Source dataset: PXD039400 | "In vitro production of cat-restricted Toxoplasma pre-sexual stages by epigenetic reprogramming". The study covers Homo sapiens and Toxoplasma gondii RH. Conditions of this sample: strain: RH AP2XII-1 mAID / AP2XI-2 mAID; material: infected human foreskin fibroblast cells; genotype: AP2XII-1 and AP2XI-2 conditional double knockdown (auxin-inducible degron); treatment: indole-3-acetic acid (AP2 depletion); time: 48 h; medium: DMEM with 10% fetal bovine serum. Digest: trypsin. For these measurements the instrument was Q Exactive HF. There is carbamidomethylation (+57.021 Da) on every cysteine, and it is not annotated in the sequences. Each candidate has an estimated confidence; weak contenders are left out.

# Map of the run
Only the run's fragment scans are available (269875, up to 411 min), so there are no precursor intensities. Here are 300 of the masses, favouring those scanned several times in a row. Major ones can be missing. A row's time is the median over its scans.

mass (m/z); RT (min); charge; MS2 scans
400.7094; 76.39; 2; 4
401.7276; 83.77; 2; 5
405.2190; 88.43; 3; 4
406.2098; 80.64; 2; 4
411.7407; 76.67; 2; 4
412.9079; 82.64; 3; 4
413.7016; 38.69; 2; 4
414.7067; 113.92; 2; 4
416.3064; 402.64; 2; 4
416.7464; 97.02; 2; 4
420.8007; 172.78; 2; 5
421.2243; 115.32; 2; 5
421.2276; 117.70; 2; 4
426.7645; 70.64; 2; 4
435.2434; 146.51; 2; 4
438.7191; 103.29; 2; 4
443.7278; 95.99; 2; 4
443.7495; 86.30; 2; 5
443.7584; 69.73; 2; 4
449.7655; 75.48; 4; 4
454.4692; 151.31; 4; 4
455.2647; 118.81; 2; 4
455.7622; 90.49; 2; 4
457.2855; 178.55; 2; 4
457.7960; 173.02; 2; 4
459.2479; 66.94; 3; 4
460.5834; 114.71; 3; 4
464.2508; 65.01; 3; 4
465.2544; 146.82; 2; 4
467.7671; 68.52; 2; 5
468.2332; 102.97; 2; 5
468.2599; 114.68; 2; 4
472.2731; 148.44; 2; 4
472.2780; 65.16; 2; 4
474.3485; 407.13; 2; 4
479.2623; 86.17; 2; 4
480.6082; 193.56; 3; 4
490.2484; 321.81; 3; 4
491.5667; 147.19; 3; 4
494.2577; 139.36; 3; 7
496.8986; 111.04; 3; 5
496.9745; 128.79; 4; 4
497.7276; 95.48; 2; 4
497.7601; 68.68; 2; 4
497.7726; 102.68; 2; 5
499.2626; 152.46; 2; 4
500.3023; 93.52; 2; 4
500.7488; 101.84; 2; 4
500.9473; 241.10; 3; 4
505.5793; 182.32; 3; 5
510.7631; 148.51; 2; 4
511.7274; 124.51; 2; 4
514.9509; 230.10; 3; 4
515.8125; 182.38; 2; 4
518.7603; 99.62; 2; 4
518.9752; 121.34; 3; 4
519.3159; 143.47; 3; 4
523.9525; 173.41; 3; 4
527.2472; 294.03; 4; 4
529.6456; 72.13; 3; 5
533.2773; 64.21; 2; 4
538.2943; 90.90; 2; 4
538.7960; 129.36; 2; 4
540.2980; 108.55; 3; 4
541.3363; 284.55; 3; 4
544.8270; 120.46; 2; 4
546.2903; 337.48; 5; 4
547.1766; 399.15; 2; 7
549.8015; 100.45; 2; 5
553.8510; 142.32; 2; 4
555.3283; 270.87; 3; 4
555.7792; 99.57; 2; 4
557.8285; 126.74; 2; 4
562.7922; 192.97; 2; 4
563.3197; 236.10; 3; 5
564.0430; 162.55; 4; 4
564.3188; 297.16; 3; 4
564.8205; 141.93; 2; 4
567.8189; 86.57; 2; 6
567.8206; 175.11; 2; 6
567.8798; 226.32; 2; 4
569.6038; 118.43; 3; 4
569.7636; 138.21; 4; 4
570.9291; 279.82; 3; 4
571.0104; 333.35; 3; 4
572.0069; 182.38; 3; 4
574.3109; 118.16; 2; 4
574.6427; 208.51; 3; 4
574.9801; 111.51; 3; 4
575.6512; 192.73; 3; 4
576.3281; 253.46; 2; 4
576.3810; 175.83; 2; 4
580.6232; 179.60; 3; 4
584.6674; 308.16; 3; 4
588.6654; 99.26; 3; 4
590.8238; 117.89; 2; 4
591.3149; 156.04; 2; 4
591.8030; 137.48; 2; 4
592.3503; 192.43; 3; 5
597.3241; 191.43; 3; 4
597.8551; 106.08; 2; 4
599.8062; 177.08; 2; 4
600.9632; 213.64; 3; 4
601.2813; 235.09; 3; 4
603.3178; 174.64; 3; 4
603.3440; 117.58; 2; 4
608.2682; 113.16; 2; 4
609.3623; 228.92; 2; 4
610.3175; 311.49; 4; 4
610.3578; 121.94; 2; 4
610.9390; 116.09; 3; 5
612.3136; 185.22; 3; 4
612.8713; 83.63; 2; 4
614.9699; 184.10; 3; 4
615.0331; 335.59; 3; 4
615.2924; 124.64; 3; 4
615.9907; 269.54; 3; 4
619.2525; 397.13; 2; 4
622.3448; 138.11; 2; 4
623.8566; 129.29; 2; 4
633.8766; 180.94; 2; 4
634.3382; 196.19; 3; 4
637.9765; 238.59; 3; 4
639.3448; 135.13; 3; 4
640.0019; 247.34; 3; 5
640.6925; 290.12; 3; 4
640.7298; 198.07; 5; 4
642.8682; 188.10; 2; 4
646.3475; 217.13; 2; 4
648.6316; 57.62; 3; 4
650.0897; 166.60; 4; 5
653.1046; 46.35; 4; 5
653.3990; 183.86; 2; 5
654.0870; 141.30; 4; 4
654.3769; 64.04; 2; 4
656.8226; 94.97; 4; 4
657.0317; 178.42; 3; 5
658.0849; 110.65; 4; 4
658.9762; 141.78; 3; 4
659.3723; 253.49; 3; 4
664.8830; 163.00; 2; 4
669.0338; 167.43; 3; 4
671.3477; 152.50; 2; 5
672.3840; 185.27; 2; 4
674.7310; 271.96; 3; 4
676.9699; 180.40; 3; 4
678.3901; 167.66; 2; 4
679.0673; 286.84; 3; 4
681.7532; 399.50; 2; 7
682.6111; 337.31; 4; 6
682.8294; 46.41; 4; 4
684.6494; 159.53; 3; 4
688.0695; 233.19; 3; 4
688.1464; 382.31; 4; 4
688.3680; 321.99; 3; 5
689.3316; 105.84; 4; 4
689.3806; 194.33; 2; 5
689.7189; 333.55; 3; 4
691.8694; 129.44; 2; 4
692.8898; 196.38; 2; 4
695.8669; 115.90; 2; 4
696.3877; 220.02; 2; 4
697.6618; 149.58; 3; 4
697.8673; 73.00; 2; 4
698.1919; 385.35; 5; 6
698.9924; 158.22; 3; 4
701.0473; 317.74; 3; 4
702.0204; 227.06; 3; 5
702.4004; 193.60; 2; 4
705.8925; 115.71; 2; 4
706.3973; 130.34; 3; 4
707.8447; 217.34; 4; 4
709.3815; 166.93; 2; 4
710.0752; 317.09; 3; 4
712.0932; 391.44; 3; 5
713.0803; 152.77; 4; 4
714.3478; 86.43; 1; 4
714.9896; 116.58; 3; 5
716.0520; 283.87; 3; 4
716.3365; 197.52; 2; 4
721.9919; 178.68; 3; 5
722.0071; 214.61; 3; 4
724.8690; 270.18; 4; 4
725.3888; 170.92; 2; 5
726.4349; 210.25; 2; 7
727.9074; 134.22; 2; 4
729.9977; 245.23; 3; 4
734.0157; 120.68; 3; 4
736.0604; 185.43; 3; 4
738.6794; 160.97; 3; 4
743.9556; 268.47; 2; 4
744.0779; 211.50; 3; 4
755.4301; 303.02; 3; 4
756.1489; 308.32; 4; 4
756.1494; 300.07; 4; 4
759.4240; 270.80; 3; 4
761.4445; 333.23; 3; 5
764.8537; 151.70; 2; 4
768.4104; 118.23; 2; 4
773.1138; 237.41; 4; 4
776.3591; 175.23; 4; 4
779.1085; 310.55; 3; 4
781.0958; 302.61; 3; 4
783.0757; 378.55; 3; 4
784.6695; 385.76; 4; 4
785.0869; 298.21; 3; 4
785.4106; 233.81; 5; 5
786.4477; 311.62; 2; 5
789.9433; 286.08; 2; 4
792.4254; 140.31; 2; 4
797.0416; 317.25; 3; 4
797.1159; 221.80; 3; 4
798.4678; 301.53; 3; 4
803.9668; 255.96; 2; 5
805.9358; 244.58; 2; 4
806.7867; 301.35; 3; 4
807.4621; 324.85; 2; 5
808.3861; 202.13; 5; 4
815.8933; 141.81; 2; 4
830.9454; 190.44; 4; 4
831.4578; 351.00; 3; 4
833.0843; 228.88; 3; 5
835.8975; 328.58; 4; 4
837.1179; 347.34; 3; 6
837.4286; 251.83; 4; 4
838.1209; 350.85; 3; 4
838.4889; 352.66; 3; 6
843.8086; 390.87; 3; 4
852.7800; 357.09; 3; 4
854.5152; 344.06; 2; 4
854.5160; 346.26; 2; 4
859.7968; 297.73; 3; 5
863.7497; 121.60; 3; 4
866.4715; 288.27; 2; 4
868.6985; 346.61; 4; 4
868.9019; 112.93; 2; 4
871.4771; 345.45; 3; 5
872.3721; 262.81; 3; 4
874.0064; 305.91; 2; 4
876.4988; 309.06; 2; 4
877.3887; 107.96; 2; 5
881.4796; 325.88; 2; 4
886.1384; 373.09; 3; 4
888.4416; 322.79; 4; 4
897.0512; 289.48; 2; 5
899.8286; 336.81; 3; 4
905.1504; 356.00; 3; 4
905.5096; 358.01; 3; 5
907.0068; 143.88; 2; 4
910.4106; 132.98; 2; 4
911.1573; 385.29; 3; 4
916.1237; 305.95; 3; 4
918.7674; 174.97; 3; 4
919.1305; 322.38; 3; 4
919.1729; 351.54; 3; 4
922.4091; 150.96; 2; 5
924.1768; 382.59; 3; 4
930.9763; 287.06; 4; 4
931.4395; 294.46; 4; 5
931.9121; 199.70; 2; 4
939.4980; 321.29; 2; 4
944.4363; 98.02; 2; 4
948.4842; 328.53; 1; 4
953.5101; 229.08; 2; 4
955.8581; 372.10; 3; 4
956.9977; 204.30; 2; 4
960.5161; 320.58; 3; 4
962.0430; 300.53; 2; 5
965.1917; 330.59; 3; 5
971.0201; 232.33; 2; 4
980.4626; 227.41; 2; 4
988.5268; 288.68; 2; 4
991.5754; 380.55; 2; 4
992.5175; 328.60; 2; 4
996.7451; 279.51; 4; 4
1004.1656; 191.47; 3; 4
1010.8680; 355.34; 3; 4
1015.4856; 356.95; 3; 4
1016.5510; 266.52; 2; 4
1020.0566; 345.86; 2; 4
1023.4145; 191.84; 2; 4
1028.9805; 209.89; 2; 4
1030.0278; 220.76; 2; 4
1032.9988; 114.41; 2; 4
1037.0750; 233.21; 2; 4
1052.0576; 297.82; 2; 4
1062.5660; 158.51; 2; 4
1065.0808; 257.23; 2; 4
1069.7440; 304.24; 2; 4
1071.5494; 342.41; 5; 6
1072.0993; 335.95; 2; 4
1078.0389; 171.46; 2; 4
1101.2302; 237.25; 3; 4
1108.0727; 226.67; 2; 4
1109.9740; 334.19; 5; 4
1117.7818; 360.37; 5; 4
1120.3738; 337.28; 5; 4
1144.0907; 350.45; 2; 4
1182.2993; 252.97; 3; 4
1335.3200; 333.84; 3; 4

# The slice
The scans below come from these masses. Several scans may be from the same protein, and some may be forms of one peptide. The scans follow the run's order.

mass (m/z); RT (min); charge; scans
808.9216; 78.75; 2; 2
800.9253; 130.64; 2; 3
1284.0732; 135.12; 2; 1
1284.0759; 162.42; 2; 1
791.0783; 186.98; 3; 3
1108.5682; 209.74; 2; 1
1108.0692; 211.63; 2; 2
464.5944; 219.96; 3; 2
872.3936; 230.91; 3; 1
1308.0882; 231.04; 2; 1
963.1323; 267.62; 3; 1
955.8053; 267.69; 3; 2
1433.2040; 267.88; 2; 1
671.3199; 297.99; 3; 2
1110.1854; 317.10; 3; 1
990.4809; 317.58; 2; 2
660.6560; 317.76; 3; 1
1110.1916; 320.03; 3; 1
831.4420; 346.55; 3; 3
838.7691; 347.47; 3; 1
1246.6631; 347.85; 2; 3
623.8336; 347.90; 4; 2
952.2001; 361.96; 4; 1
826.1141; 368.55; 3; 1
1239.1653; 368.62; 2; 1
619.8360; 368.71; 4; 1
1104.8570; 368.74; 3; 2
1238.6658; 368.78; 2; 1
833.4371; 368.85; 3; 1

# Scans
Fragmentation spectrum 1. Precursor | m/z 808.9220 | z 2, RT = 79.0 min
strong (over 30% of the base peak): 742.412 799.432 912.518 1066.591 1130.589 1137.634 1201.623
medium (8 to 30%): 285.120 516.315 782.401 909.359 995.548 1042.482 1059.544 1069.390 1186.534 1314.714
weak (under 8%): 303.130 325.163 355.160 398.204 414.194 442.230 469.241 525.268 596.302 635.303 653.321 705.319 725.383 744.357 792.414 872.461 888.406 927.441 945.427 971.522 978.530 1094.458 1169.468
Peak annotations: 516.315 [y4]; 742.412 [y6]; 799.432 [y7]; 912.518 [y8]; 1059.544 [y9]; 1130.589 [y10]; 1201.623 [y11]; 1314.714 [y12]; 303.130 [b4]; 705.319 [b8]; 725.383 [y6-NH3]; 782.401 [y7-NH3]; 995.548 [y9-CH4SO]; 1066.591 [y10-CH4SO]; 1137.634 [y11-CH4SO]; 285.120 [b4-H2O]; 398.204 [b5-H2O]; 469.241 [b6-H2O]; 355.160 [internal PEQ]; 596.302 [internal PEQLQ]
Top candidate: GSSALAAM(+15.99)IGPEQLQK [firm]
Source protein: Anonymous antigen-1 (TGVEG_312630, A0A125YHE8, Toxoplasma gondii)

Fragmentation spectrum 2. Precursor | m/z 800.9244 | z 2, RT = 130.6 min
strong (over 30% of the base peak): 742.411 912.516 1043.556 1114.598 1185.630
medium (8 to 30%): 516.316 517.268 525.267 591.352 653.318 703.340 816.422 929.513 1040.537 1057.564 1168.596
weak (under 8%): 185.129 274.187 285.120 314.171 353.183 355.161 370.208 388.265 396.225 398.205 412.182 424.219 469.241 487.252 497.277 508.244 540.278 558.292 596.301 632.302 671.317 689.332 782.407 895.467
Compared with scan 1, this peptide measures about 16.00 Da lighter. Shared peaks include that scan's y4, y6 and y8. Shifted by that mass: scan 1's b8 to 689.332, y9 to 1043.556, y10 to 1114.598, y11 to 1185.630.
Peak annotations: 516.316 [y4]; 742.411 [y6]; 912.516 [y8]; 1043.556 [y9]; 1114.598 [y10]; 1185.630 [y11]; 487.252 [b6]; 558.292 [b7]; 689.332 [b8]; 782.407 [y7-NH3]; 1168.596 [y11-NH3]; 285.120 [b4-H2O]; 398.205 [b5-H2O]; 469.241 [b6-H2O]; 540.278 [b7-H2O]; 671.317 [b8-H2O]; 355.161 [internal PEQ]; 370.208 [internal QLQ]; 412.182 [internal GPEQ]; 596.301 [internal PEQLQ]
Top candidate: GSSALAAMIGPEQLQK [good]
Source protein: Anonymous antigen-1 (TGVEG_312630, A0A125YHE8, Toxoplasma gondii)
Likely also present: LAEVQQILADQDVR, 2+, precursor 799.43. Ions: 185.129 [b2]; 274.187 [y2]; 314.171 [b3]; 632.302 [y5]; 703.340 [y6]; 816.422 [y7]; 929.513 [y8]; 1057.564 [y9]

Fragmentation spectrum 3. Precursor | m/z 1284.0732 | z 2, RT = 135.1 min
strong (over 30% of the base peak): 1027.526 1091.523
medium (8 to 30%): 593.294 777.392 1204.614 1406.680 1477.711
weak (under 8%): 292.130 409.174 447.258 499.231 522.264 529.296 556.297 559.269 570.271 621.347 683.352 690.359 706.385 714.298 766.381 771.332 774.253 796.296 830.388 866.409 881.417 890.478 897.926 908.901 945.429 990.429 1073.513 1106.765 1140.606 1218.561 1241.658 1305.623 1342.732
Peak annotations: 409.174 [y3]; 522.264 [y4]; 593.294 [y5]; 706.385 [y6]; 866.409 [y7]; 1091.523 [y9]; 1204.614 [y10]; 1406.680 [y12]; 1477.711 [y13]; 714.298 [b6]; 529.296 [y5-CH4SO]; 1027.526 [y9-CH4SO]; 1073.513 [y9-H2O]; 1140.606 [y10-CH4SO]; 1241.658 [y11-CH4SO]; 292.130 [internal YQ]; 499.231 [internal LPQC]; 570.271 [internal PQCIA]; 683.352 [internal PQCIAL]
Top candidate: YMAGYQCTDATTLPQCIALM(+15.99)DK [good]
Source protein: Anonymous antigen-1 (TGVEG_312630, A0A125YHE8, Toxoplasma gondii)

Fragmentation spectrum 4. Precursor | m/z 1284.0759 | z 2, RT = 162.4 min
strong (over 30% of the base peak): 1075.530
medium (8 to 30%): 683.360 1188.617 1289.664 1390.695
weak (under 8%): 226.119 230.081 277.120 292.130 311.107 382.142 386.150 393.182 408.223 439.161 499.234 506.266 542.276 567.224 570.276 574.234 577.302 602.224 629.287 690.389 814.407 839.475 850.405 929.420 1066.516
Peak annotations: 393.182 [y3]; 506.266 [y4]; 577.302 [y5]; 690.389 [y6]; 850.405 [y7]; 1075.530 [y9]; 1188.617 [y10]; 1289.664 [y11]; 1390.695 [y12]; 311.107 [b2]; 382.142 [b3]; 439.161 [b4]; 602.224 [b5]; 574.234 [a5]; 226.119 [internal PQ]; 292.130 [internal YQ]; 386.150 [internal PQC]; 499.234 [internal LPQC]; 570.276 [internal PQCIA]; 683.360 [internal PQCIAL]
Top candidate: YM(+15.99)AGYQCTDATTLPQCIALMDK [firm]
Source protein: Anonymous antigen-1 (TGVEG_312630, A0A125YHE8, Toxoplasma gondii)

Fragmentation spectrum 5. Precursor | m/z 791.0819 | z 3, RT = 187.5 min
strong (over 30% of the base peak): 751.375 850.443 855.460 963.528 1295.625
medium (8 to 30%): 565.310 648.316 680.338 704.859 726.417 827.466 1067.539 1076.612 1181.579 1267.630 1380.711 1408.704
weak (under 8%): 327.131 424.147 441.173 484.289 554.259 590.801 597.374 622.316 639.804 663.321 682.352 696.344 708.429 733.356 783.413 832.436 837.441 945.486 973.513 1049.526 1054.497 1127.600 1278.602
Peak annotations: 565.310 [y5]; 680.338 [y6]; 751.375 [y7]; 850.443 [y8]; 963.528 [y9]; 1076.612 [y10]; 484.289 [b4]; 597.374 [b5]; 726.417 [b6]; 855.460 [b7]; 1067.539 [b9]; 1181.579 [b10]; 1295.625 [b11]; 648.316 [b11 2+]; 1408.704 [b12]; 704.859 [b12 2+]; 832.436 [y8-H2O]; 837.441 [b7-H2O]; 1049.526 [b9-H2O]; 1278.602 [b11-NH3]; 639.804 [b11-NH3 2+]; 696.344 [b12-NH3 2+]; 945.486 [b17-H2O 2+]; 827.466 [a7]; 1267.630 [a11]; 1380.711 [a12]; 327.131 [internal PDN]; 441.173 [internal PDNN]; 554.259 [internal PDNNI]
Top candidate: RVVELEEPDNNILVADTAAFR [firm]
Source protein: Anonymous antigen-1 (TGVEG_312630, A0A125YHE8, Toxoplasma gondii)

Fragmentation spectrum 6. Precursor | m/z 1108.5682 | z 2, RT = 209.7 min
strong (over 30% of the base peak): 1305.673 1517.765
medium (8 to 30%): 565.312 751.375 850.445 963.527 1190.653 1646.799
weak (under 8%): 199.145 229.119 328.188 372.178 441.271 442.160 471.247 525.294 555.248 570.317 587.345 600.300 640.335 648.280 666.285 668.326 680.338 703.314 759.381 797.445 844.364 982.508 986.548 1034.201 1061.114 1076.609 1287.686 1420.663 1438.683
Against scan 5, the neutral mass is about 155.10 Da lighter. Shared peaks include scan 5's y5, y6, y7, y8, y9 and y10.
Peak annotations: 565.312 [y5]; 680.338 [y6]; 751.375 [y7]; 850.445 [y8]; 963.527 [y9]; 1076.609 [y10]; 1190.653 [y11]; 1305.673 [y12]; 1517.765 [y14]; 759.381 [y14 2+]; 1646.799 [y15]; 199.145 [b2]; 328.188 [b3]; 441.271 [b4]; 570.317 [b5]; 1287.686 [y12-H2O]; 229.119 [internal VE]; 372.178 [internal ELE]; 442.160 [internal PDN(+0.98)N]; 471.247 [internal VELE]; 668.326 [internal PDN(+0.98)NIL]
Top candidate: VVELEEPDN(+0.98)NILVADTAAFR [good]
Source protein: Anonymous antigen-1 (TGVEG_312630, A0A125YHE8, Toxoplasma gondii)

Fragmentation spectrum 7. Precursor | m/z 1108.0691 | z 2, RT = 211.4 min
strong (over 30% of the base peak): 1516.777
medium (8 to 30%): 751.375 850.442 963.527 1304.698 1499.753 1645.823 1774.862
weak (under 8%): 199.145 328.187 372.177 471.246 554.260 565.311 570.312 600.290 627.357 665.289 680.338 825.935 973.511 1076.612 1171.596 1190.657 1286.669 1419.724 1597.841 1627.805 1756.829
Against scan 6, this peptide measures about 1.00 Da lighter. The peaks in common include scan 6's b5, y5, y6, y7, y8, y9, y10 and y11. Shifted by that mass: scan 6's y12 to 1304.698, y14 to 1516.777, y15 to 1645.823.
Peak annotations: 565.311 [y5]; 680.338 [y6]; 751.375 [y7]; 850.442 [y8]; 963.527 [y9]; 1076.612 [y10]; 1190.657 [y11]; 1304.698 [y12]; 1419.724 [y13]; 1516.777 [y14]; 1645.823 [y15]; 1774.862 [y16]; 199.145 [b2]; 328.187 [b3]; 570.312 [b5]; 1499.753 [y14-NH3]; 1627.805 [y15-H2O]; 372.177 [internal ELE]; 471.246 [internal VELE]; 554.260 [internal PDNNI]
Top candidate: VVELEEPDNNILVADTAAFR [firm]
Source protein: Anonymous antigen-1 (TGVEG_312630, A0A125YHE8, Toxoplasma gondii)

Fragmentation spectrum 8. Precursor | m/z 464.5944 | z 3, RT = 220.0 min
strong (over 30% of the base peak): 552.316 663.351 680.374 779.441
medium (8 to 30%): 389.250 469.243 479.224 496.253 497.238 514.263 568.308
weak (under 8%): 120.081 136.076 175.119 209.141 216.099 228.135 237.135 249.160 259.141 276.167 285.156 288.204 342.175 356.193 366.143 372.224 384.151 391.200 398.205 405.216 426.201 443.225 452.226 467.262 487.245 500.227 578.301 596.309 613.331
Peak annotations: 175.119 [y1]; 276.167 [y2]; 389.250 [y3]; 552.316 [y4]; 680.374 [y5]; 779.441 [y6]; 216.099 [b3]; 443.225 [b5]; 514.263 [b6]; 613.331 [b7]; 259.141 [y2-NH3]; 372.224 [y3-NH3]; 663.351 [y5-NH3]; 426.201 [b5-NH3]; 496.253 [b6-H2O]; 497.238 [b6-NH3]; 596.309 [b7-NH3]; 228.135 [internal LN]; 285.156 [internal GLN]; 342.175 [internal GGLN]; 356.193 [internal GLNA]; 391.200 [internal VQY]; 405.216 [internal QYL]; 136.076 [Imm-Y]
Top candidate: TGGLNAVVQYLTR [firm]
Source protein: Anonymous antigen-1 (TGVEG_312630, A0A125YHE8, Toxoplasma gondii)

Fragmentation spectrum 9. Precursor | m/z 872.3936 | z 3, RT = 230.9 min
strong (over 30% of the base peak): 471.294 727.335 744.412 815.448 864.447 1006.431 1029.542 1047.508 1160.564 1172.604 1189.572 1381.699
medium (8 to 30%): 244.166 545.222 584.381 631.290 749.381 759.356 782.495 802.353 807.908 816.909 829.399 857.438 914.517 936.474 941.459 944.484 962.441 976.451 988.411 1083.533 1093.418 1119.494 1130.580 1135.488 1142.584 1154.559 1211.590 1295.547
Peak annotations: 471.294 [y4]; 584.381 [y5]; 744.412 [y6]; 815.448 [y7]; 914.517 [y8]; 1029.542 [y9]; 1189.572 [y10]; 545.222 [b6]; 759.356 [b8]; 1006.431 [b10]; 988.411 [b10-H2O]; 1135.488 [b11-H2O]
Top candidate: ISGDGDLTSCFAAMCDVACLPQVK [good]
Source protein: Anonymous antigen-1 (TGVEG_312630, A0A125YHE8, Toxoplasma gondii)

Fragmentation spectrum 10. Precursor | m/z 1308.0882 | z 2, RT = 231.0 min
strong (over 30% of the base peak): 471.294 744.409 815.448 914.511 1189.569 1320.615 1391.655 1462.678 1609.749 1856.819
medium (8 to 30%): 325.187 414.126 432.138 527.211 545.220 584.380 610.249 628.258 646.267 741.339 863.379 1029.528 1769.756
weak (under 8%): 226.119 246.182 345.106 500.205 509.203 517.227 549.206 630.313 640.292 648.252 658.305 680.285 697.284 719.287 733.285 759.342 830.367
The same neutral mass as scan 9, in a different charge state and at about the same time. Shared peaks include scan 9's b8, y4, y5, y6, y7, y8, y9 and y10.
Peak annotations: 246.182 [y2]; 471.294 [y4]; 584.380 [y5]; 744.409 [y6]; 815.448 [y7]; 914.511 [y8]; 1029.528 [y9]; 1189.569 [y10]; 1320.615 [y11]; 1391.655 [y12]; 1462.678 [y13]; 1609.749 [y14]; 1856.819 [y16]; 545.220 [b6]; 658.305 [b7]; 759.342 [b8]; 527.211 [b6-H2O]; 640.292 [b7-H2O]; 741.339 [b8-H2O]; 517.227 [a6]; 630.313 [a7]; 226.119 [internal PQ]; 325.187 [internal PQV]; 345.106 [internal GDGD]
Top candidate: ISGDGDLTSCFAAMCDVACLPQVK [firm]
Source protein: Anonymous antigen-1 (TGVEG_312630, A0A125YHE8, Toxoplasma gondii)

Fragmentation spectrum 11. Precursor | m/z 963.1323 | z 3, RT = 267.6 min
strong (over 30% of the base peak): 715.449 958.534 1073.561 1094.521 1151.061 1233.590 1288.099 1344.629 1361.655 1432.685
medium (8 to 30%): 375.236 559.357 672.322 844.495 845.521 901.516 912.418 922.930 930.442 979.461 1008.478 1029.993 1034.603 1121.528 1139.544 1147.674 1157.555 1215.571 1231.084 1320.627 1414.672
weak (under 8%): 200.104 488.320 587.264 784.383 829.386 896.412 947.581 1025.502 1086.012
Peak annotations: none made
Top candidate: none found

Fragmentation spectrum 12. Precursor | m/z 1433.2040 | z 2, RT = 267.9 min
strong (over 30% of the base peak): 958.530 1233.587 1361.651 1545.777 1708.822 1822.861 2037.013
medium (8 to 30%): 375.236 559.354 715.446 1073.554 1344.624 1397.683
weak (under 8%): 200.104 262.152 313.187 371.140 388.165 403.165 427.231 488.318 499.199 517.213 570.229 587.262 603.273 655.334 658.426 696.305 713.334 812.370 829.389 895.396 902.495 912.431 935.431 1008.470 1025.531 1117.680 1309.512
Peak annotations: 262.152 [y2]; 375.236 [y3]; 488.318 [y4]; 559.354 [y5]; 658.426 [y6]; 715.446 [y7]; 958.530 [y10]; 1073.554 [y11]; 1233.587 [y12]; 1361.651 [y13]; 1545.777 [y15]; 1708.822 [y16]; 1822.861 [y17]; 2037.013 [y19]; 1397.683 [y25 2+]; 200.104 [b2]; 313.187 [b3]; 427.231 [b4]; 587.262 [b5]; 829.389 [b7]; 1344.624 [y13-NH3]; 570.229 [b5-NH3]; 812.370 [b7-NH3]; 912.431 [b8-H2O]; 388.165 [internal LNC]; 403.165 [internal CLE]
Top candidate: AQLNCLETLNYLAQCDGGEGVAILSR [firm]
Source protein: Anonymous antigen-1 (TGVEG_312630, A0A125YHE8, Toxoplasma gondii)

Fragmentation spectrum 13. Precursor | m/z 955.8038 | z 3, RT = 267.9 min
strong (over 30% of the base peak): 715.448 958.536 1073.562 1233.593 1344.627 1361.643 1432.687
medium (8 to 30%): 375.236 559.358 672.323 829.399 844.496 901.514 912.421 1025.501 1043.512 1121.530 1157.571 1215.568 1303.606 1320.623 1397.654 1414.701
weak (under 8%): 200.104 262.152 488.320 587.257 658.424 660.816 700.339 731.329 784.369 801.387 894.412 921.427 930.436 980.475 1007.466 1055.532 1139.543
Same neutral mass as scan 12, at another charge and at about the same time. Recurring here: scan 12's y4, y5, y6, y7, y10, y11, y12 and y13.
Peak annotations: 262.152 [y2]; 375.236 [y3]; 488.320 [y4]; 559.358 [y5]; 658.424 [y6]; 715.448 [y7]; 844.496 [y8]; 901.514 [y9]; 958.536 [y10]; 1073.562 [y11]; 1233.593 [y12]; 1361.643 [y13]; 1432.687 [y14]; 200.104 [b2]; 587.257 [b5]; 700.339 [b6]; 829.399 [b7]; 930.436 [b8]; 1043.512 [b9]; 1157.571 [b10]; 1320.623 [b11]; 1215.568 [y12-H2O]; 1344.627 [y13-NH3]; 672.323 [y13-H2O 2+]; 912.421 [b8-H2O]; 1025.501 [b9-H2O]; 1139.543 [b10-H2O]; 1303.606 [b11-NH3]
Top candidate: AQLNCLETLNYLAQCDGGEGVAILSR [firm]
Source protein: Anonymous antigen-1 (TGVEG_312630, A0A125YHE8, Toxoplasma gondii)

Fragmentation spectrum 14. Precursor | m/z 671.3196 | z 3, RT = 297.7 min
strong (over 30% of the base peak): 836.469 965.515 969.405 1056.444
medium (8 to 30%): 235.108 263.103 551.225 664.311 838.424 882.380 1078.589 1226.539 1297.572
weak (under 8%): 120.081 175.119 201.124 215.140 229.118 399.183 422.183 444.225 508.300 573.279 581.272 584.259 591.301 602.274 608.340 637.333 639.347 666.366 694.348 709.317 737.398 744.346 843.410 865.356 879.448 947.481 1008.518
Peak annotations: 175.119 [y1]; 422.183 [y3]; 551.225 [y4]; 664.311 [y5]; 882.380 [y6]; 969.405 [y7]; 1056.444 [y8]; 1226.539 [y10]; 1297.572 [y11]; 602.274 [b6]; 843.410 [b9]; 865.356 [y6-NH3]; 584.259 [b6-H2O]; 201.124 [internal IS]; 215.140 [internal TI]
Top candidate: NASDTILAGISSW(+31.99)IECSR [good]
Source protein: Anonymous antigen-1 (TGVEG_312630, A0A125YHE8, Toxoplasma gondii)

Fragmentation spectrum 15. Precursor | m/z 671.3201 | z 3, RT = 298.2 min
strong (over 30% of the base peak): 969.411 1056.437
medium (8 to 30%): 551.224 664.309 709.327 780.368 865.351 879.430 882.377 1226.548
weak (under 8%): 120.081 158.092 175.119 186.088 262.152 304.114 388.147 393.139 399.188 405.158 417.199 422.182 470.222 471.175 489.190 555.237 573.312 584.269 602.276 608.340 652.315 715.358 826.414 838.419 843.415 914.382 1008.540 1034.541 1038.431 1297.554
The same precursor as scan 14. The peaks in common include scan 14's y1, y3, y4, y5, y6, y7, y8 and y10.
Peak annotations: 175.119 [y1]; 262.152 [y2]; 422.182 [y3]; 551.224 [y4]; 664.309 [y5]; 882.377 [y6]; 969.411 [y7]; 1056.437 [y8]; 1226.548 [y10]; 186.088 [b2]; 388.147 [b4]; 489.190 [b5]; 602.276 [b6]; 715.358 [b7]; 843.415 [b9]; 405.158 [y3-NH3]; 865.351 [y6-NH3]; 1038.431 [y8-H2O]; 584.269 [b6-H2O]; 158.092 [a2]; 304.114 [internal SDT]; 393.139 [internal SSW(+31.99)]; 417.199 [internal SDTI]
Top candidate: NASDTILAGISSW(+31.99)IECSR [good]
Source protein: Anonymous antigen-1 (TGVEG_312630, A0A125YHE8, Toxoplasma gondii)

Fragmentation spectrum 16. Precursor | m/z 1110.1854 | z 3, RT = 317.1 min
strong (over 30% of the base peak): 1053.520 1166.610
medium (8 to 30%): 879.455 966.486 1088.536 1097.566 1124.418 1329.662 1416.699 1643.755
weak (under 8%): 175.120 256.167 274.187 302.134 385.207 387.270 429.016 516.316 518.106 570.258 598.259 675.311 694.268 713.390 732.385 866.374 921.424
Peak annotations: 175.120 [y1]; 274.187 [y2]; 387.270 [y3]; 516.316 [y4]; 732.385 [y6]; 879.455 [y7]; 966.486 [y8]; 1053.520 [y9]; 1166.610 [y10]; 1329.662 [y11]; 1416.699 [y12]; 302.134 [b3]; 570.258 [b7-H2O]
Top candidate: TAEAGSAEYDEALVTLGSM(+15.99)SYISSFTDEIVR [good]
Source protein: Anonymous antigen-1 (TGVEG_312630, A0A125YHE8, Toxoplasma gondii)

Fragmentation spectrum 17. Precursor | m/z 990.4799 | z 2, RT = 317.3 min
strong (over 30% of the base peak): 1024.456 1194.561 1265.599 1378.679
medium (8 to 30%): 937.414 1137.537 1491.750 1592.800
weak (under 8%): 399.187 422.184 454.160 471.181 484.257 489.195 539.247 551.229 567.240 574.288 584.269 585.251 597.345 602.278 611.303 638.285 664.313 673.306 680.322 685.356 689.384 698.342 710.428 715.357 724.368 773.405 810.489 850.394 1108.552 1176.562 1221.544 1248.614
Relative to scan 14, the neutral mass is about 31.99 Da lighter. Shared peaks include that scan's b6, y3, y4 and y5. Moved by the same mass: that scan's y6 to 850.394, y7 to 937.414, y8 to 1024.456, y10 to 1194.561, y11 to 1265.599.
Peak annotations: 422.184 [y3]; 551.229 [y4]; 664.313 [y5]; 850.394 [y6]; 937.414 [y7]; 1024.456 [y8]; 1137.537 [y9]; 1194.561 [y10]; 1265.599 [y11]; 1378.679 [y12]; 1491.750 [y13]; 1592.800 [y14]; 489.195 [b5]; 602.278 [b6]; 715.357 [b7]; 1176.562 [y10-H2O]; 471.181 [b5-H2O]; 584.269 [b6-H2O]; 585.251 [b6-NH3]; 698.342 [b7-NH3]; 574.288 [a6]
Top candidate: NASDTILAGISSWIECSR [firm]
Source protein: Anonymous antigen-1 (TGVEG_312630, A0A125YHE8, Toxoplasma gondii)

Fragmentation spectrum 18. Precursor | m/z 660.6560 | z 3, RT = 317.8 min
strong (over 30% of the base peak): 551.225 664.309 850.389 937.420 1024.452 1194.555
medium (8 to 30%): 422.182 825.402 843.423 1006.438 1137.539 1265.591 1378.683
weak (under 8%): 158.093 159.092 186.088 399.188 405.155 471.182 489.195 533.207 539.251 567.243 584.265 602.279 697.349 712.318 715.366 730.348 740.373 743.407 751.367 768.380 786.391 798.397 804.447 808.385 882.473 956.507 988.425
The same neutral mass as scan 17, at another charge and at about the same time. The peaks in common include that scan's y5, y6, y7, y8, y9, y10, y11 and y12.
Peak annotations: 422.182 [y3]; 551.225 [y4]; 664.309 [y5]; 850.389 [y6]; 937.420 [y7]; 1024.452 [y8]; 1137.539 [y9]; 1194.555 [y10]; 1265.591 [y11]; 1378.683 [y12]; 186.088 [b2]; 489.195 [b5]; 602.279 [b6]; 715.366 [b7]; 843.423 [b9]; 956.507 [b10]; 405.155 [y3-NH3]; 1006.438 [y8-H2O]; 471.182 [b5-H2O]; 584.265 [b6-H2O]; 697.349 [b7-H2O]; 158.093 [a2]; 159.092 [Imm-W]
Top candidate: NASDTILAGISSWIECSR [firm]
Source protein: Anonymous antigen-1 (TGVEG_312630, A0A125YHE8, Toxoplasma gondii)

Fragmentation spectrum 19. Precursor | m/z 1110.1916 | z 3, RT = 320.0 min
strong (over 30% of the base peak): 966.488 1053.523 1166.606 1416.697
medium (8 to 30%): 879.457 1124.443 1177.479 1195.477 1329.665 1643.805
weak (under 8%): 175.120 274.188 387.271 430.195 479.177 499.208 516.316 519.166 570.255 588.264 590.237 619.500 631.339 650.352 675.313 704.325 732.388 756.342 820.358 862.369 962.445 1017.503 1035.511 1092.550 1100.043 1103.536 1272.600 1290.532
Same precursor as scan 16, but 3 min later. The peaks in common include that scan's y4, y6, y7, y8, y9, y10, y11 and y12.
Peak annotations: 175.120 [y1]; 274.188 [y2]; 387.271 [y3]; 516.316 [y4]; 631.339 [y5]; 732.388 [y6]; 879.457 [y7]; 966.488 [y8]; 1053.523 [y9]; 1166.606 [y10]; 1329.665 [y11]; 1416.697 [y12]; 430.195 [b5]; 588.264 [b7]; 1124.443 [b11]; 1195.477 [b12]; 1035.511 [y9-H2O]; 570.255 [b7-H2O]; 862.369 [b9-H2O]; 1177.479 [b12-H2O]; 479.177 [internal AEYD]
Top candidate: TAEAGSAEYDEALVTLGSM(+15.99)SYISSFTDEIVR [firm]
Source protein: Anonymous antigen-1 (TGVEG_312630, A0A125YHE8, Toxoplasma gondii)

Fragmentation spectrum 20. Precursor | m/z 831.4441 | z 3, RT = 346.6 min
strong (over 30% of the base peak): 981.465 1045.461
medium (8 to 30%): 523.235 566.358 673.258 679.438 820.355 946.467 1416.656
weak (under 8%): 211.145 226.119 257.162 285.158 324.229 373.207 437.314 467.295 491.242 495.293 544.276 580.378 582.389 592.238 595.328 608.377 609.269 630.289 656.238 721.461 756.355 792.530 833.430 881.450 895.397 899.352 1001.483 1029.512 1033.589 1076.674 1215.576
Peak annotations: 373.207 [y3]; 544.276 [y5]; 820.355 [y7]; 1045.461 [y9]; 523.235 [y9 2+]; 1215.576 [y11]; 1416.656 [y13]; 285.158 [b4]; 495.293 [b6]; 608.377 [b7]; 721.461 [b8]; 1076.674 [b11]; 981.465 [y9-CH4SO]; 756.355 [y14-H2O 2+]; 257.162 [a4]; 467.295 [a6]; 211.145 [internal PL]; 226.119 [internal PQ]; 324.229 [internal PLL]; 437.314 [internal PLLI]; 566.358 [internal PLLIE]; 673.258 [internal PQM(+15.99)EGN]; 679.438 [internal PLLIEL]
Top candidate: AGGVPLLIELINSGLPQM(+15.99)EGNPEK [good]
Source protein: Anonymous antigen-1 (TGVEG_312630, A0A125YHE8, Toxoplasma gondii)

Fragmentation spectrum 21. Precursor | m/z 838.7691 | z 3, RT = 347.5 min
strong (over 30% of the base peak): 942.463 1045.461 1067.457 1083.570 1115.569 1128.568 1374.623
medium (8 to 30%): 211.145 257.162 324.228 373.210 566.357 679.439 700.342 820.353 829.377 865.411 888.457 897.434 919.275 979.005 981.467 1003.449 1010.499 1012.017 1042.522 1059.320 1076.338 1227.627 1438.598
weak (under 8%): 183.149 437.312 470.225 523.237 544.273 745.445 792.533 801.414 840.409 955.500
Peak annotations: 373.210 [y3]; 544.273 [y5]; 820.353 [y7]; 1045.461 [y9]; 523.237 [y9 2+]; 897.434 [y16 2+]; 1010.499 [y18 2+]; 1115.569 [y20 2+]; 470.225 [y4-NH3]; 981.467 [y9-CH4SO]; 1083.570 [y20-CH4SO 2+]; 324.228 [internal PLL]; 437.312 [internal PLLI]
Top candidate: AGGVPLLIELINSGLPQM(+15.99)EGNPEK and a sodium ion in place of a proton (+21.982 Da), position not fixed by the fragments [tentative]
Source protein: Anonymous antigen-1 (TGVEG_312630, A0A125YHE8, Toxoplasma gondii), if the peptide is right

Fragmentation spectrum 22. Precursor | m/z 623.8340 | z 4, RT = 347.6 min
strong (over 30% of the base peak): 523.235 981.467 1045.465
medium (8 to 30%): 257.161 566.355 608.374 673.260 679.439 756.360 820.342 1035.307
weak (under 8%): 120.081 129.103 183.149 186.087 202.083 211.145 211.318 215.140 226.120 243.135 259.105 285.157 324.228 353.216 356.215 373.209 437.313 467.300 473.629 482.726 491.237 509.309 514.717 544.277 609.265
The same neutral mass as scan 20, at another charge. The peaks in common include that scan's b4, b7, y3, y5, y7, y9 and y9 2+.
Peak annotations: 373.209 [y3]; 544.277 [y5]; 820.342 [y7]; 1045.465 [y9]; 523.235 [y9 2+]; 186.087 [b3]; 285.157 [b4]; 608.374 [b7]; 129.103 [y1-H2O]; 981.467 [y9-CH4SO]; 491.237 [y9-CH4SO 2+]; 514.717 [y9-NH3 2+]; 756.360 [y14-H2O 2+]; 257.161 [a4]; 183.149 [internal PL-CO]; 202.083 [internal NS]; 211.145 [internal PL]; 215.140 [internal IE-CO]; 226.120 [internal PQ]; 243.135 [internal IE]; 259.105 [internal NSG]; 324.228 [internal PLL]; 437.313 [internal PLLI]; 566.355 [internal PLLIE]; 673.260 [internal PQM(+15.99)EGN]; 679.439 [internal PLLIEL]
Top candidate: AGGVPLLIELINSGLPQM(+15.99)EGNPEK [good]
Source protein: Anonymous antigen-1 (TGVEG_312630, A0A125YHE8, Toxoplasma gondii)

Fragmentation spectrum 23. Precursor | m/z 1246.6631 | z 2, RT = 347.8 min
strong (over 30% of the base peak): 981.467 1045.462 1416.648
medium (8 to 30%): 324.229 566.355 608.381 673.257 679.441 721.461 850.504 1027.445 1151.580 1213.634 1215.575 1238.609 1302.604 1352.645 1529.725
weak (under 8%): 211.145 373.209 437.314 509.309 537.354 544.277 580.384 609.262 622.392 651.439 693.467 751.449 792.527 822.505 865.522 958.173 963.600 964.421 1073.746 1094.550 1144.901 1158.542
Same neutral mass as scan 20, at another charge. Shared peaks include scan 20's b7, b8, y3, y5, y9, y11 and y13.
Peak annotations: 373.209 [y3]; 544.277 [y5]; 1045.462 [y9]; 1158.542 [y10]; 1215.575 [y11]; 1302.604 [y12]; 1416.648 [y13]; 1529.725 [y14]; 608.381 [b7]; 721.461 [b8]; 850.504 [b9]; 963.600 [b10]; 981.467 [y9-CH4SO]; 1027.445 [y9-H2O]; 1094.550 [y10-CH4SO]; 1151.580 [y11-CH4SO]; 1238.609 [y12-CH4SO]; 1352.645 [y13-CH4SO]; 580.384 [a7]; 693.467 [a8]; 822.505 [a9]; 211.145 [internal PL]; 324.229 [internal PLL]; 437.314 [internal PLLI]; 566.355 [internal PLLIE]; 679.441 [internal PLLIEL]
Top candidate: AGGVPLLIELINSGLPQM(+15.99)EGNPEK [good]
Source protein: Anonymous antigen-1 (TGVEG_312630, A0A125YHE8, Toxoplasma gondii)

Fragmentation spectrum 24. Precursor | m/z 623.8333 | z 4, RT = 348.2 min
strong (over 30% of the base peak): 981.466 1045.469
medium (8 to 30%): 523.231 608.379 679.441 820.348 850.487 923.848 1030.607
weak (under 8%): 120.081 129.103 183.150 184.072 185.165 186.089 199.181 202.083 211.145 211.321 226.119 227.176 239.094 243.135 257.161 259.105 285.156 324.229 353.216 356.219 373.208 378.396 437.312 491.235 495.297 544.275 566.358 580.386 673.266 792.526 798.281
Same precursor as scan 22. Recurring here: that scan's b3, b4, b7, y3, y5, y7, y9 and y9 2+.
Peak annotations: 373.208 [y3]; 544.275 [y5]; 820.348 [y7]; 1045.469 [y9]; 523.231 [y9 2+]; 186.089 [b3]; 285.156 [b4]; 495.297 [b6]; 608.379 [b7]; 850.487 [b9]; 129.103 [y1-H2O]; 981.466 [y9-CH4SO]; 491.235 [y9-CH4SO 2+]; 257.161 [a4]; 580.386 [a7]; 183.150 [internal PL-CO]; 184.072 [internal NS-H2O]; 199.181 [internal LL-CO]; 202.083 [internal NS]; 211.145 [internal PL]; 226.119 [internal PQ]; 227.176 [internal LL]; 243.135 [internal IE]; 259.105 [internal NSG]; 324.229 [internal PLL]; 356.219 [internal LIE]; 437.312 [internal PLLI]; 566.358 [internal PLLIE]; 673.266 [internal PQM(+15.99)EGN]; 679.441 [internal PLLIEL]
Top candidate: AGGVPLLIELINSGLPQM(+15.99)EGNPEK [good]
Source protein: Anonymous antigen-1 (TGVEG_312630, A0A125YHE8, Toxoplasma gondii)

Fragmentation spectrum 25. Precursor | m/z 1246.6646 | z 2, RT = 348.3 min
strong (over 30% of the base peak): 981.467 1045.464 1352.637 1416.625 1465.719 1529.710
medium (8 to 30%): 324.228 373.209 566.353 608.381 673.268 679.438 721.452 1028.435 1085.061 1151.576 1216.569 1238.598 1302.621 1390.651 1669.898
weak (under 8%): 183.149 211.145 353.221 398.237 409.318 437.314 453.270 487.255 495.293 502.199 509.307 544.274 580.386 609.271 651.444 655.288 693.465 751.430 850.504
Same precursor as scan 23. Shared peaks include scan 23's b8, b9, y3, y5, y9, y12, y13 and y14.
Peak annotations: 373.209 [y3]; 487.255 [y4]; 544.274 [y5]; 1045.464 [y9]; 1302.621 [y12]; 1416.625 [y13]; 1529.710 [y14]; 495.293 [b6]; 608.381 [b7]; 721.452 [b8]; 850.504 [b9]; 981.467 [y9-CH4SO]; 1028.435 [y9-NH3]; 1151.576 [y11-CH4SO]; 1238.598 [y12-CH4SO]; 1352.637 [y13-CH4SO]; 580.386 [a7]; 693.465 [a8]; 324.228 [internal PLL]; 437.314 [internal PLLI]; 502.199 [internal PQM(+15.99)E]; 566.353 [internal PLLIE]; 679.438 [internal PLLIEL]
Top candidate: AGGVPLLIELINSGLPQM(+15.99)EGNPEK [good]
Source protein: Anonymous antigen-1 (TGVEG_312630, A0A125YHE8, Toxoplasma gondii)

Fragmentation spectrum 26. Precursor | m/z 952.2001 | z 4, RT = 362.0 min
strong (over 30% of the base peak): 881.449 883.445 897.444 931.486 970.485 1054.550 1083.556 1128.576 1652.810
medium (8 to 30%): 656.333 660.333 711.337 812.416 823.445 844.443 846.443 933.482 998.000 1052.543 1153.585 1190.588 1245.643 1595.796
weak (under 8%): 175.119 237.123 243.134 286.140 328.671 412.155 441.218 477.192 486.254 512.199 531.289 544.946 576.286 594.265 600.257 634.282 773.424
Peak annotations: 175.119 [y1]; 656.333 [y5]; 328.671 [y5 2+]; 812.416 [y7]; 883.445 [y8]; 970.485 [y9]; 1083.556 [y10]; 931.486 [y17 2+]; 1052.543 [y19 2+]; 1153.585 [y21 2+]; 1245.643 [y23 2+]; 412.155 [b3]; 237.123 [a2]; 243.134 [internal LE]; 286.140 [internal VDA]
Top candidate: TYM(+15.99)SDGTCVDAVLAAMLEHEGNDLLISAGVHCLAR [good]
Source protein: Anonymous antigen-1 (TGVEG_312630, A0A125YHE8, Toxoplasma gondii)

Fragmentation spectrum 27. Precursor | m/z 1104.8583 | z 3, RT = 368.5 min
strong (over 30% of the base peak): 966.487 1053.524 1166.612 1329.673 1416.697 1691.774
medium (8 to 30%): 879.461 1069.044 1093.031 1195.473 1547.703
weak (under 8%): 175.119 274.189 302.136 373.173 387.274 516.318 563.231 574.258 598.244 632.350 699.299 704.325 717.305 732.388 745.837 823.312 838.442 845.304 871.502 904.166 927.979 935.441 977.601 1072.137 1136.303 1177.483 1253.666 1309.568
Compared with scan 16, the neutral mass is about 15.98 Da lighter. Recurring here: that scan's y4, y6, y7, y8, y9, y10, y11 and y12.
Peak annotations: 175.119 [y1]; 274.189 [y2]; 387.274 [y3]; 516.318 [y4]; 732.388 [y6]; 879.461 [y7]; 966.487 [y8]; 1053.524 [y9]; 1166.612 [y10]; 1329.673 [y11]; 1416.697 [y12]; 1691.774 [y15]; 302.136 [b3]; 373.173 [b4]; 717.305 [b8]; 1195.473 [b12]; 699.299 [b8-H2O]; 1177.483 [b12-H2O]
Top candidate: TAEAGSAEYDEALVTLGSMSYISSFTDEIVR [firm]
Source protein: Anonymous antigen-1 (TGVEG_312630, A0A125YHE8, Toxoplasma gondii)

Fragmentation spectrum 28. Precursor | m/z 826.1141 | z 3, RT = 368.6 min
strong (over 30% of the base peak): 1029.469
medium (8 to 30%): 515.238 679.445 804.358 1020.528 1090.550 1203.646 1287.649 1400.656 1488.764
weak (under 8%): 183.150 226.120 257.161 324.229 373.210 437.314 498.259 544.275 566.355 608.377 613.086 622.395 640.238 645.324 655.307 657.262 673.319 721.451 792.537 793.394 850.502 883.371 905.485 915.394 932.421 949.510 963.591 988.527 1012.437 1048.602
Relative to scan 24, this peptide measures about 15.98 Da lighter. Shared peaks include that scan's b7, b9, y3 and y5. Shifted by that mass, divided by the ion's charge: that scan's y7 to 804.358, y9 to 1029.469, y9 2+ to 515.238.
Peak annotations: 373.210 [y3]; 544.275 [y5]; 673.319 [y6]; 804.358 [y7]; 932.421 [y8]; 1029.469 [y9]; 515.238 [y9 2+]; 1400.656 [y13]; 608.377 [b7]; 850.502 [b9]; 963.591 [b10]; 655.307 [y6-H2O]; 915.394 [y8-NH3]; 1012.437 [y9-NH3]; 226.120 [internal PQ]; 324.229 [internal PLL]; 437.314 [internal PLLI]; 566.355 [internal PLLIE]; 679.445 [internal PLLIEL]
Top candidate: AGGVPLLIELINSGLPQMEGNPEK [good]
Source protein: Anonymous antigen-1 (TGVEG_312630, A0A125YHE8, Toxoplasma gondii)

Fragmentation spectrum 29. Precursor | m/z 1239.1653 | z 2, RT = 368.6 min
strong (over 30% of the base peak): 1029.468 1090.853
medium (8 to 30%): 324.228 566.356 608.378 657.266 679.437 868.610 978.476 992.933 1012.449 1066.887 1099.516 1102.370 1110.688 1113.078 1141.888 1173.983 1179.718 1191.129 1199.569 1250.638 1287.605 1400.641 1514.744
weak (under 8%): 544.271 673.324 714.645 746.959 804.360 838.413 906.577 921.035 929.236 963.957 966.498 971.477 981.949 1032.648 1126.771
Peak annotations: 544.271 [y5]; 673.324 [y6]; 804.360 [y7]; 1029.468 [y9]; 1199.569 [y11]; 1400.641 [y13]; 608.378 [b7]; 1012.449 [y9-NH3]; 324.228 [internal PLL]; 566.356 [internal PLLIE]; 657.266 [internal PQMEGN]; 679.437 [internal PLLIEL]
Top candidate: AGGVPLLIELINSGLPQMEGNPEK isolated at M+1 [good]
Source protein: Anonymous antigen-1 (TGVEG_312630, A0A125YHE8, Toxoplasma gondii)

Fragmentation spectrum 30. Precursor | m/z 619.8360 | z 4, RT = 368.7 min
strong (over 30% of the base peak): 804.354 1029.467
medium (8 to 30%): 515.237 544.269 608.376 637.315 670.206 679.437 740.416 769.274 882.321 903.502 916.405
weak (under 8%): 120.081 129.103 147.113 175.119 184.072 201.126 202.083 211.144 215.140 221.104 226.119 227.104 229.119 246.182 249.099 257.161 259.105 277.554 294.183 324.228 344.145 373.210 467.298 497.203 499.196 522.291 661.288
Same neutral mass as scan 28, at another charge and at about the same time. The peaks in common include that scan's b7, y3, y5, y7, y9 and y9 2+.
Peak annotations: 147.113 [y1]; 373.210 [y3]; 544.269 [y5]; 804.354 [y7]; 1029.467 [y9]; 515.237 [y9 2+]; 608.376 [b7]; 129.103 [y1-H2O]; 184.072 [internal NS-H2O]; 202.083 [internal NS]; 211.144 [internal PL]; 226.119 [internal PQ]; 227.104 [internal PE]; 259.105 [internal NSG]; 324.228 [internal PLL]; 679.437 [internal PLLIEL]
Top candidate: AGGVPLLIELINSGLPQMEGNPEK [good]
Source protein: Anonymous antigen-1 (TGVEG_312630, A0A125YHE8, Toxoplasma gondii)

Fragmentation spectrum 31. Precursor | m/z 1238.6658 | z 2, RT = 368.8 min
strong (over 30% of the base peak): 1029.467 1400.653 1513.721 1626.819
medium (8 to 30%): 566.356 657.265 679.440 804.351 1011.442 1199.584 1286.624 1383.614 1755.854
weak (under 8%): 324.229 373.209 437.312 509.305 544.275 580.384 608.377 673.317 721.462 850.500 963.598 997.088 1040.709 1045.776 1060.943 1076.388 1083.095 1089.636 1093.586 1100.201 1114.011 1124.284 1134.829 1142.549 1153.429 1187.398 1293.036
Same neutral mass as scan 30, at another charge and at about the same time. The peaks in common include scan 30's b7, y3, y5, y7 and y9.
Peak annotations: 373.209 [y3]; 544.275 [y5]; 673.317 [y6]; 804.351 [y7]; 1029.467 [y9]; 1142.549 [y10]; 1199.584 [y11]; 1286.624 [y12]; 1400.653 [y13]; 1513.721 [y14]; 1626.819 [y15]; 1755.854 [y16]; 608.377 [b7]; 721.462 [b8]; 850.500 [b9]; 963.598 [b10]; 1011.442 [y9-H2O]; 1383.614 [y13-NH3]; 580.384 [a7]; 324.229 [internal PLL]; 437.312 [internal PLLI]; 566.356 [internal PLLIE]; 657.265 [internal PQMEGN]; 679.440 [internal PLLIEL]
Top candidate: AGGVPLLIELINSGLPQMEGNPEK [firm]
Source protein: Anonymous antigen-1 (TGVEG_312630, A0A125YHE8, Toxoplasma gondii)

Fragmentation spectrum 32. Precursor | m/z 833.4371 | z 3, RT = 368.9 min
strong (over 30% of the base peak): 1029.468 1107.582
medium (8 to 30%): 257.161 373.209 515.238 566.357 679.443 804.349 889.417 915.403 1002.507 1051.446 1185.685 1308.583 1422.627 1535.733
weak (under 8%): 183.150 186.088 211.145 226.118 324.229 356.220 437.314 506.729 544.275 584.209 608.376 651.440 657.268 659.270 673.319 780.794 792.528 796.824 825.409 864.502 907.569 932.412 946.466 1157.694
Peak annotations: none made
Top candidate: unidentified

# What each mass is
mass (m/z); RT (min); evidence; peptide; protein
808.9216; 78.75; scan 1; GSSALAAM(+15.99)IGPEQLQK; Anonymous antigen-1 (A0A125YHE8)
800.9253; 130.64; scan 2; GSSALAAMIGPEQLQK; Anonymous antigen-1 (A0A125YHE8)
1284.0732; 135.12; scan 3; YMAGYQCTDATTLPQCIALM(+15.99)DK; Anonymous antigen-1 (A0A125YHE8)
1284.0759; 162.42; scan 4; YM(+15.99)AGYQCTDATTLPQCIALMDK; Anonymous antigen-1 (A0A125YHE8)
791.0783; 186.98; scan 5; RVVELEEPDNNILVADTAAFR; Anonymous antigen-1 (A0A125YHE8)
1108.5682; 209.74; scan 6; VVELEEPDN(+0.98)NILVADTAAFR; Anonymous antigen-1 (A0A125YHE8)
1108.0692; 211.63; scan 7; VVELEEPDNNILVADTAAFR; Anonymous antigen-1 (A0A125YHE8)
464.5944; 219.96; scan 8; TGGLNAVVQYLTR; Anonymous antigen-1 (A0A125YHE8)
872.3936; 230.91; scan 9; ISGDGDLTSCFAAMCDVACLPQVK; Anonymous antigen-1 (A0A125YHE8)
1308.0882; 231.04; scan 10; ISGDGDLTSCFAAMCDVACLPQVK; Anonymous antigen-1 (A0A125YHE8)
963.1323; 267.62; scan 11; not assigned; -
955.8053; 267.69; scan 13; AQLNCLETLNYLAQCDGGEGVAILSR; Anonymous antigen-1 (A0A125YHE8)
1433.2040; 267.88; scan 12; AQLNCLETLNYLAQCDGGEGVAILSR; Anonymous antigen-1 (A0A125YHE8)
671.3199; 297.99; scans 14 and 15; NASDTILAGISSW(+31.99)IECSR; Anonymous antigen-1 (A0A125YHE8)
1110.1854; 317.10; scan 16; TAEAGSAEYDEALVTLGSM(+15.99)SYISSFTDEIVR; Anonymous antigen-1 (A0A125YHE8)
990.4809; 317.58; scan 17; NASDTILAGISSWIECSR; Anonymous antigen-1 (A0A125YHE8)
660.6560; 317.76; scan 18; NASDTILAGISSWIECSR; Anonymous antigen-1 (A0A125YHE8)
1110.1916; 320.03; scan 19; TAEAGSAEYDEALVTLGSM(+15.99)SYISSFTDEIVR; Anonymous antigen-1 (A0A125YHE8)
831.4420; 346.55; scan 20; AGGVPLLIELINSGLPQM(+15.99)EGNPEK; Anonymous antigen-1 (A0A125YHE8)
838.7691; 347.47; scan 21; AGGVPLLIELINSGLPQM(+15.99)EGNPEK and a sodium ion in place of a proton (+21.982 Da), position not fixed by the fragments (only a guess); Anonymous antigen-1 (A0A125YHE8), if the peptide is right
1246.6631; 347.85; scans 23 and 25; AGGVPLLIELINSGLPQM(+15.99)EGNPEK; Anonymous antigen-1 (A0A125YHE8)
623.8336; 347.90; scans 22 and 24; AGGVPLLIELINSGLPQM(+15.99)EGNPEK; Anonymous antigen-1 (A0A125YHE8)
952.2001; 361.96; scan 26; TYM(+15.99)SDGTCVDAVLAAMLEHEGNDLLISAGVHCLAR; Anonymous antigen-1 (A0A125YHE8)
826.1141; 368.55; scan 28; AGGVPLLIELINSGLPQMEGNPEK; Anonymous antigen-1 (A0A125YHE8)
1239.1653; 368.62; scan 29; AGGVPLLIELINSGLPQMEGNPEK isolated at M+1; Anonymous antigen-1 (A0A125YHE8)
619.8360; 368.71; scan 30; AGGVPLLIELINSGLPQMEGNPEK; Anonymous antigen-1 (A0A125YHE8)
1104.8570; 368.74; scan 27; TAEAGSAEYDEALVTLGSMSYISSFTDEIVR; Anonymous antigen-1 (A0A125YHE8)
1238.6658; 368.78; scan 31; AGGVPLLIELINSGLPQMEGNPEK; Anonymous antigen-1 (A0A125YHE8)
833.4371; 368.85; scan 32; not assigned; -

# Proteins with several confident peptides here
- Scans 1, 2, 3, 4, 5, 6, 7, 8, 9, 10, 12, 13, 14, 15, 16, 17, 18, 19, 20, 22, 23, 24, 25, 26, 27, 28, 29, 30 and 31: 11 peptides of Anonymous antigen-1 (TGVEG_312630, A0A125YHE8, Toxoplasma gondii). These scans cover residues 223-244, 255-270, 277-331, 526-560, 612-629, 649-693 and 727-765 of its 2639 residues. Scan 21 may belong here too.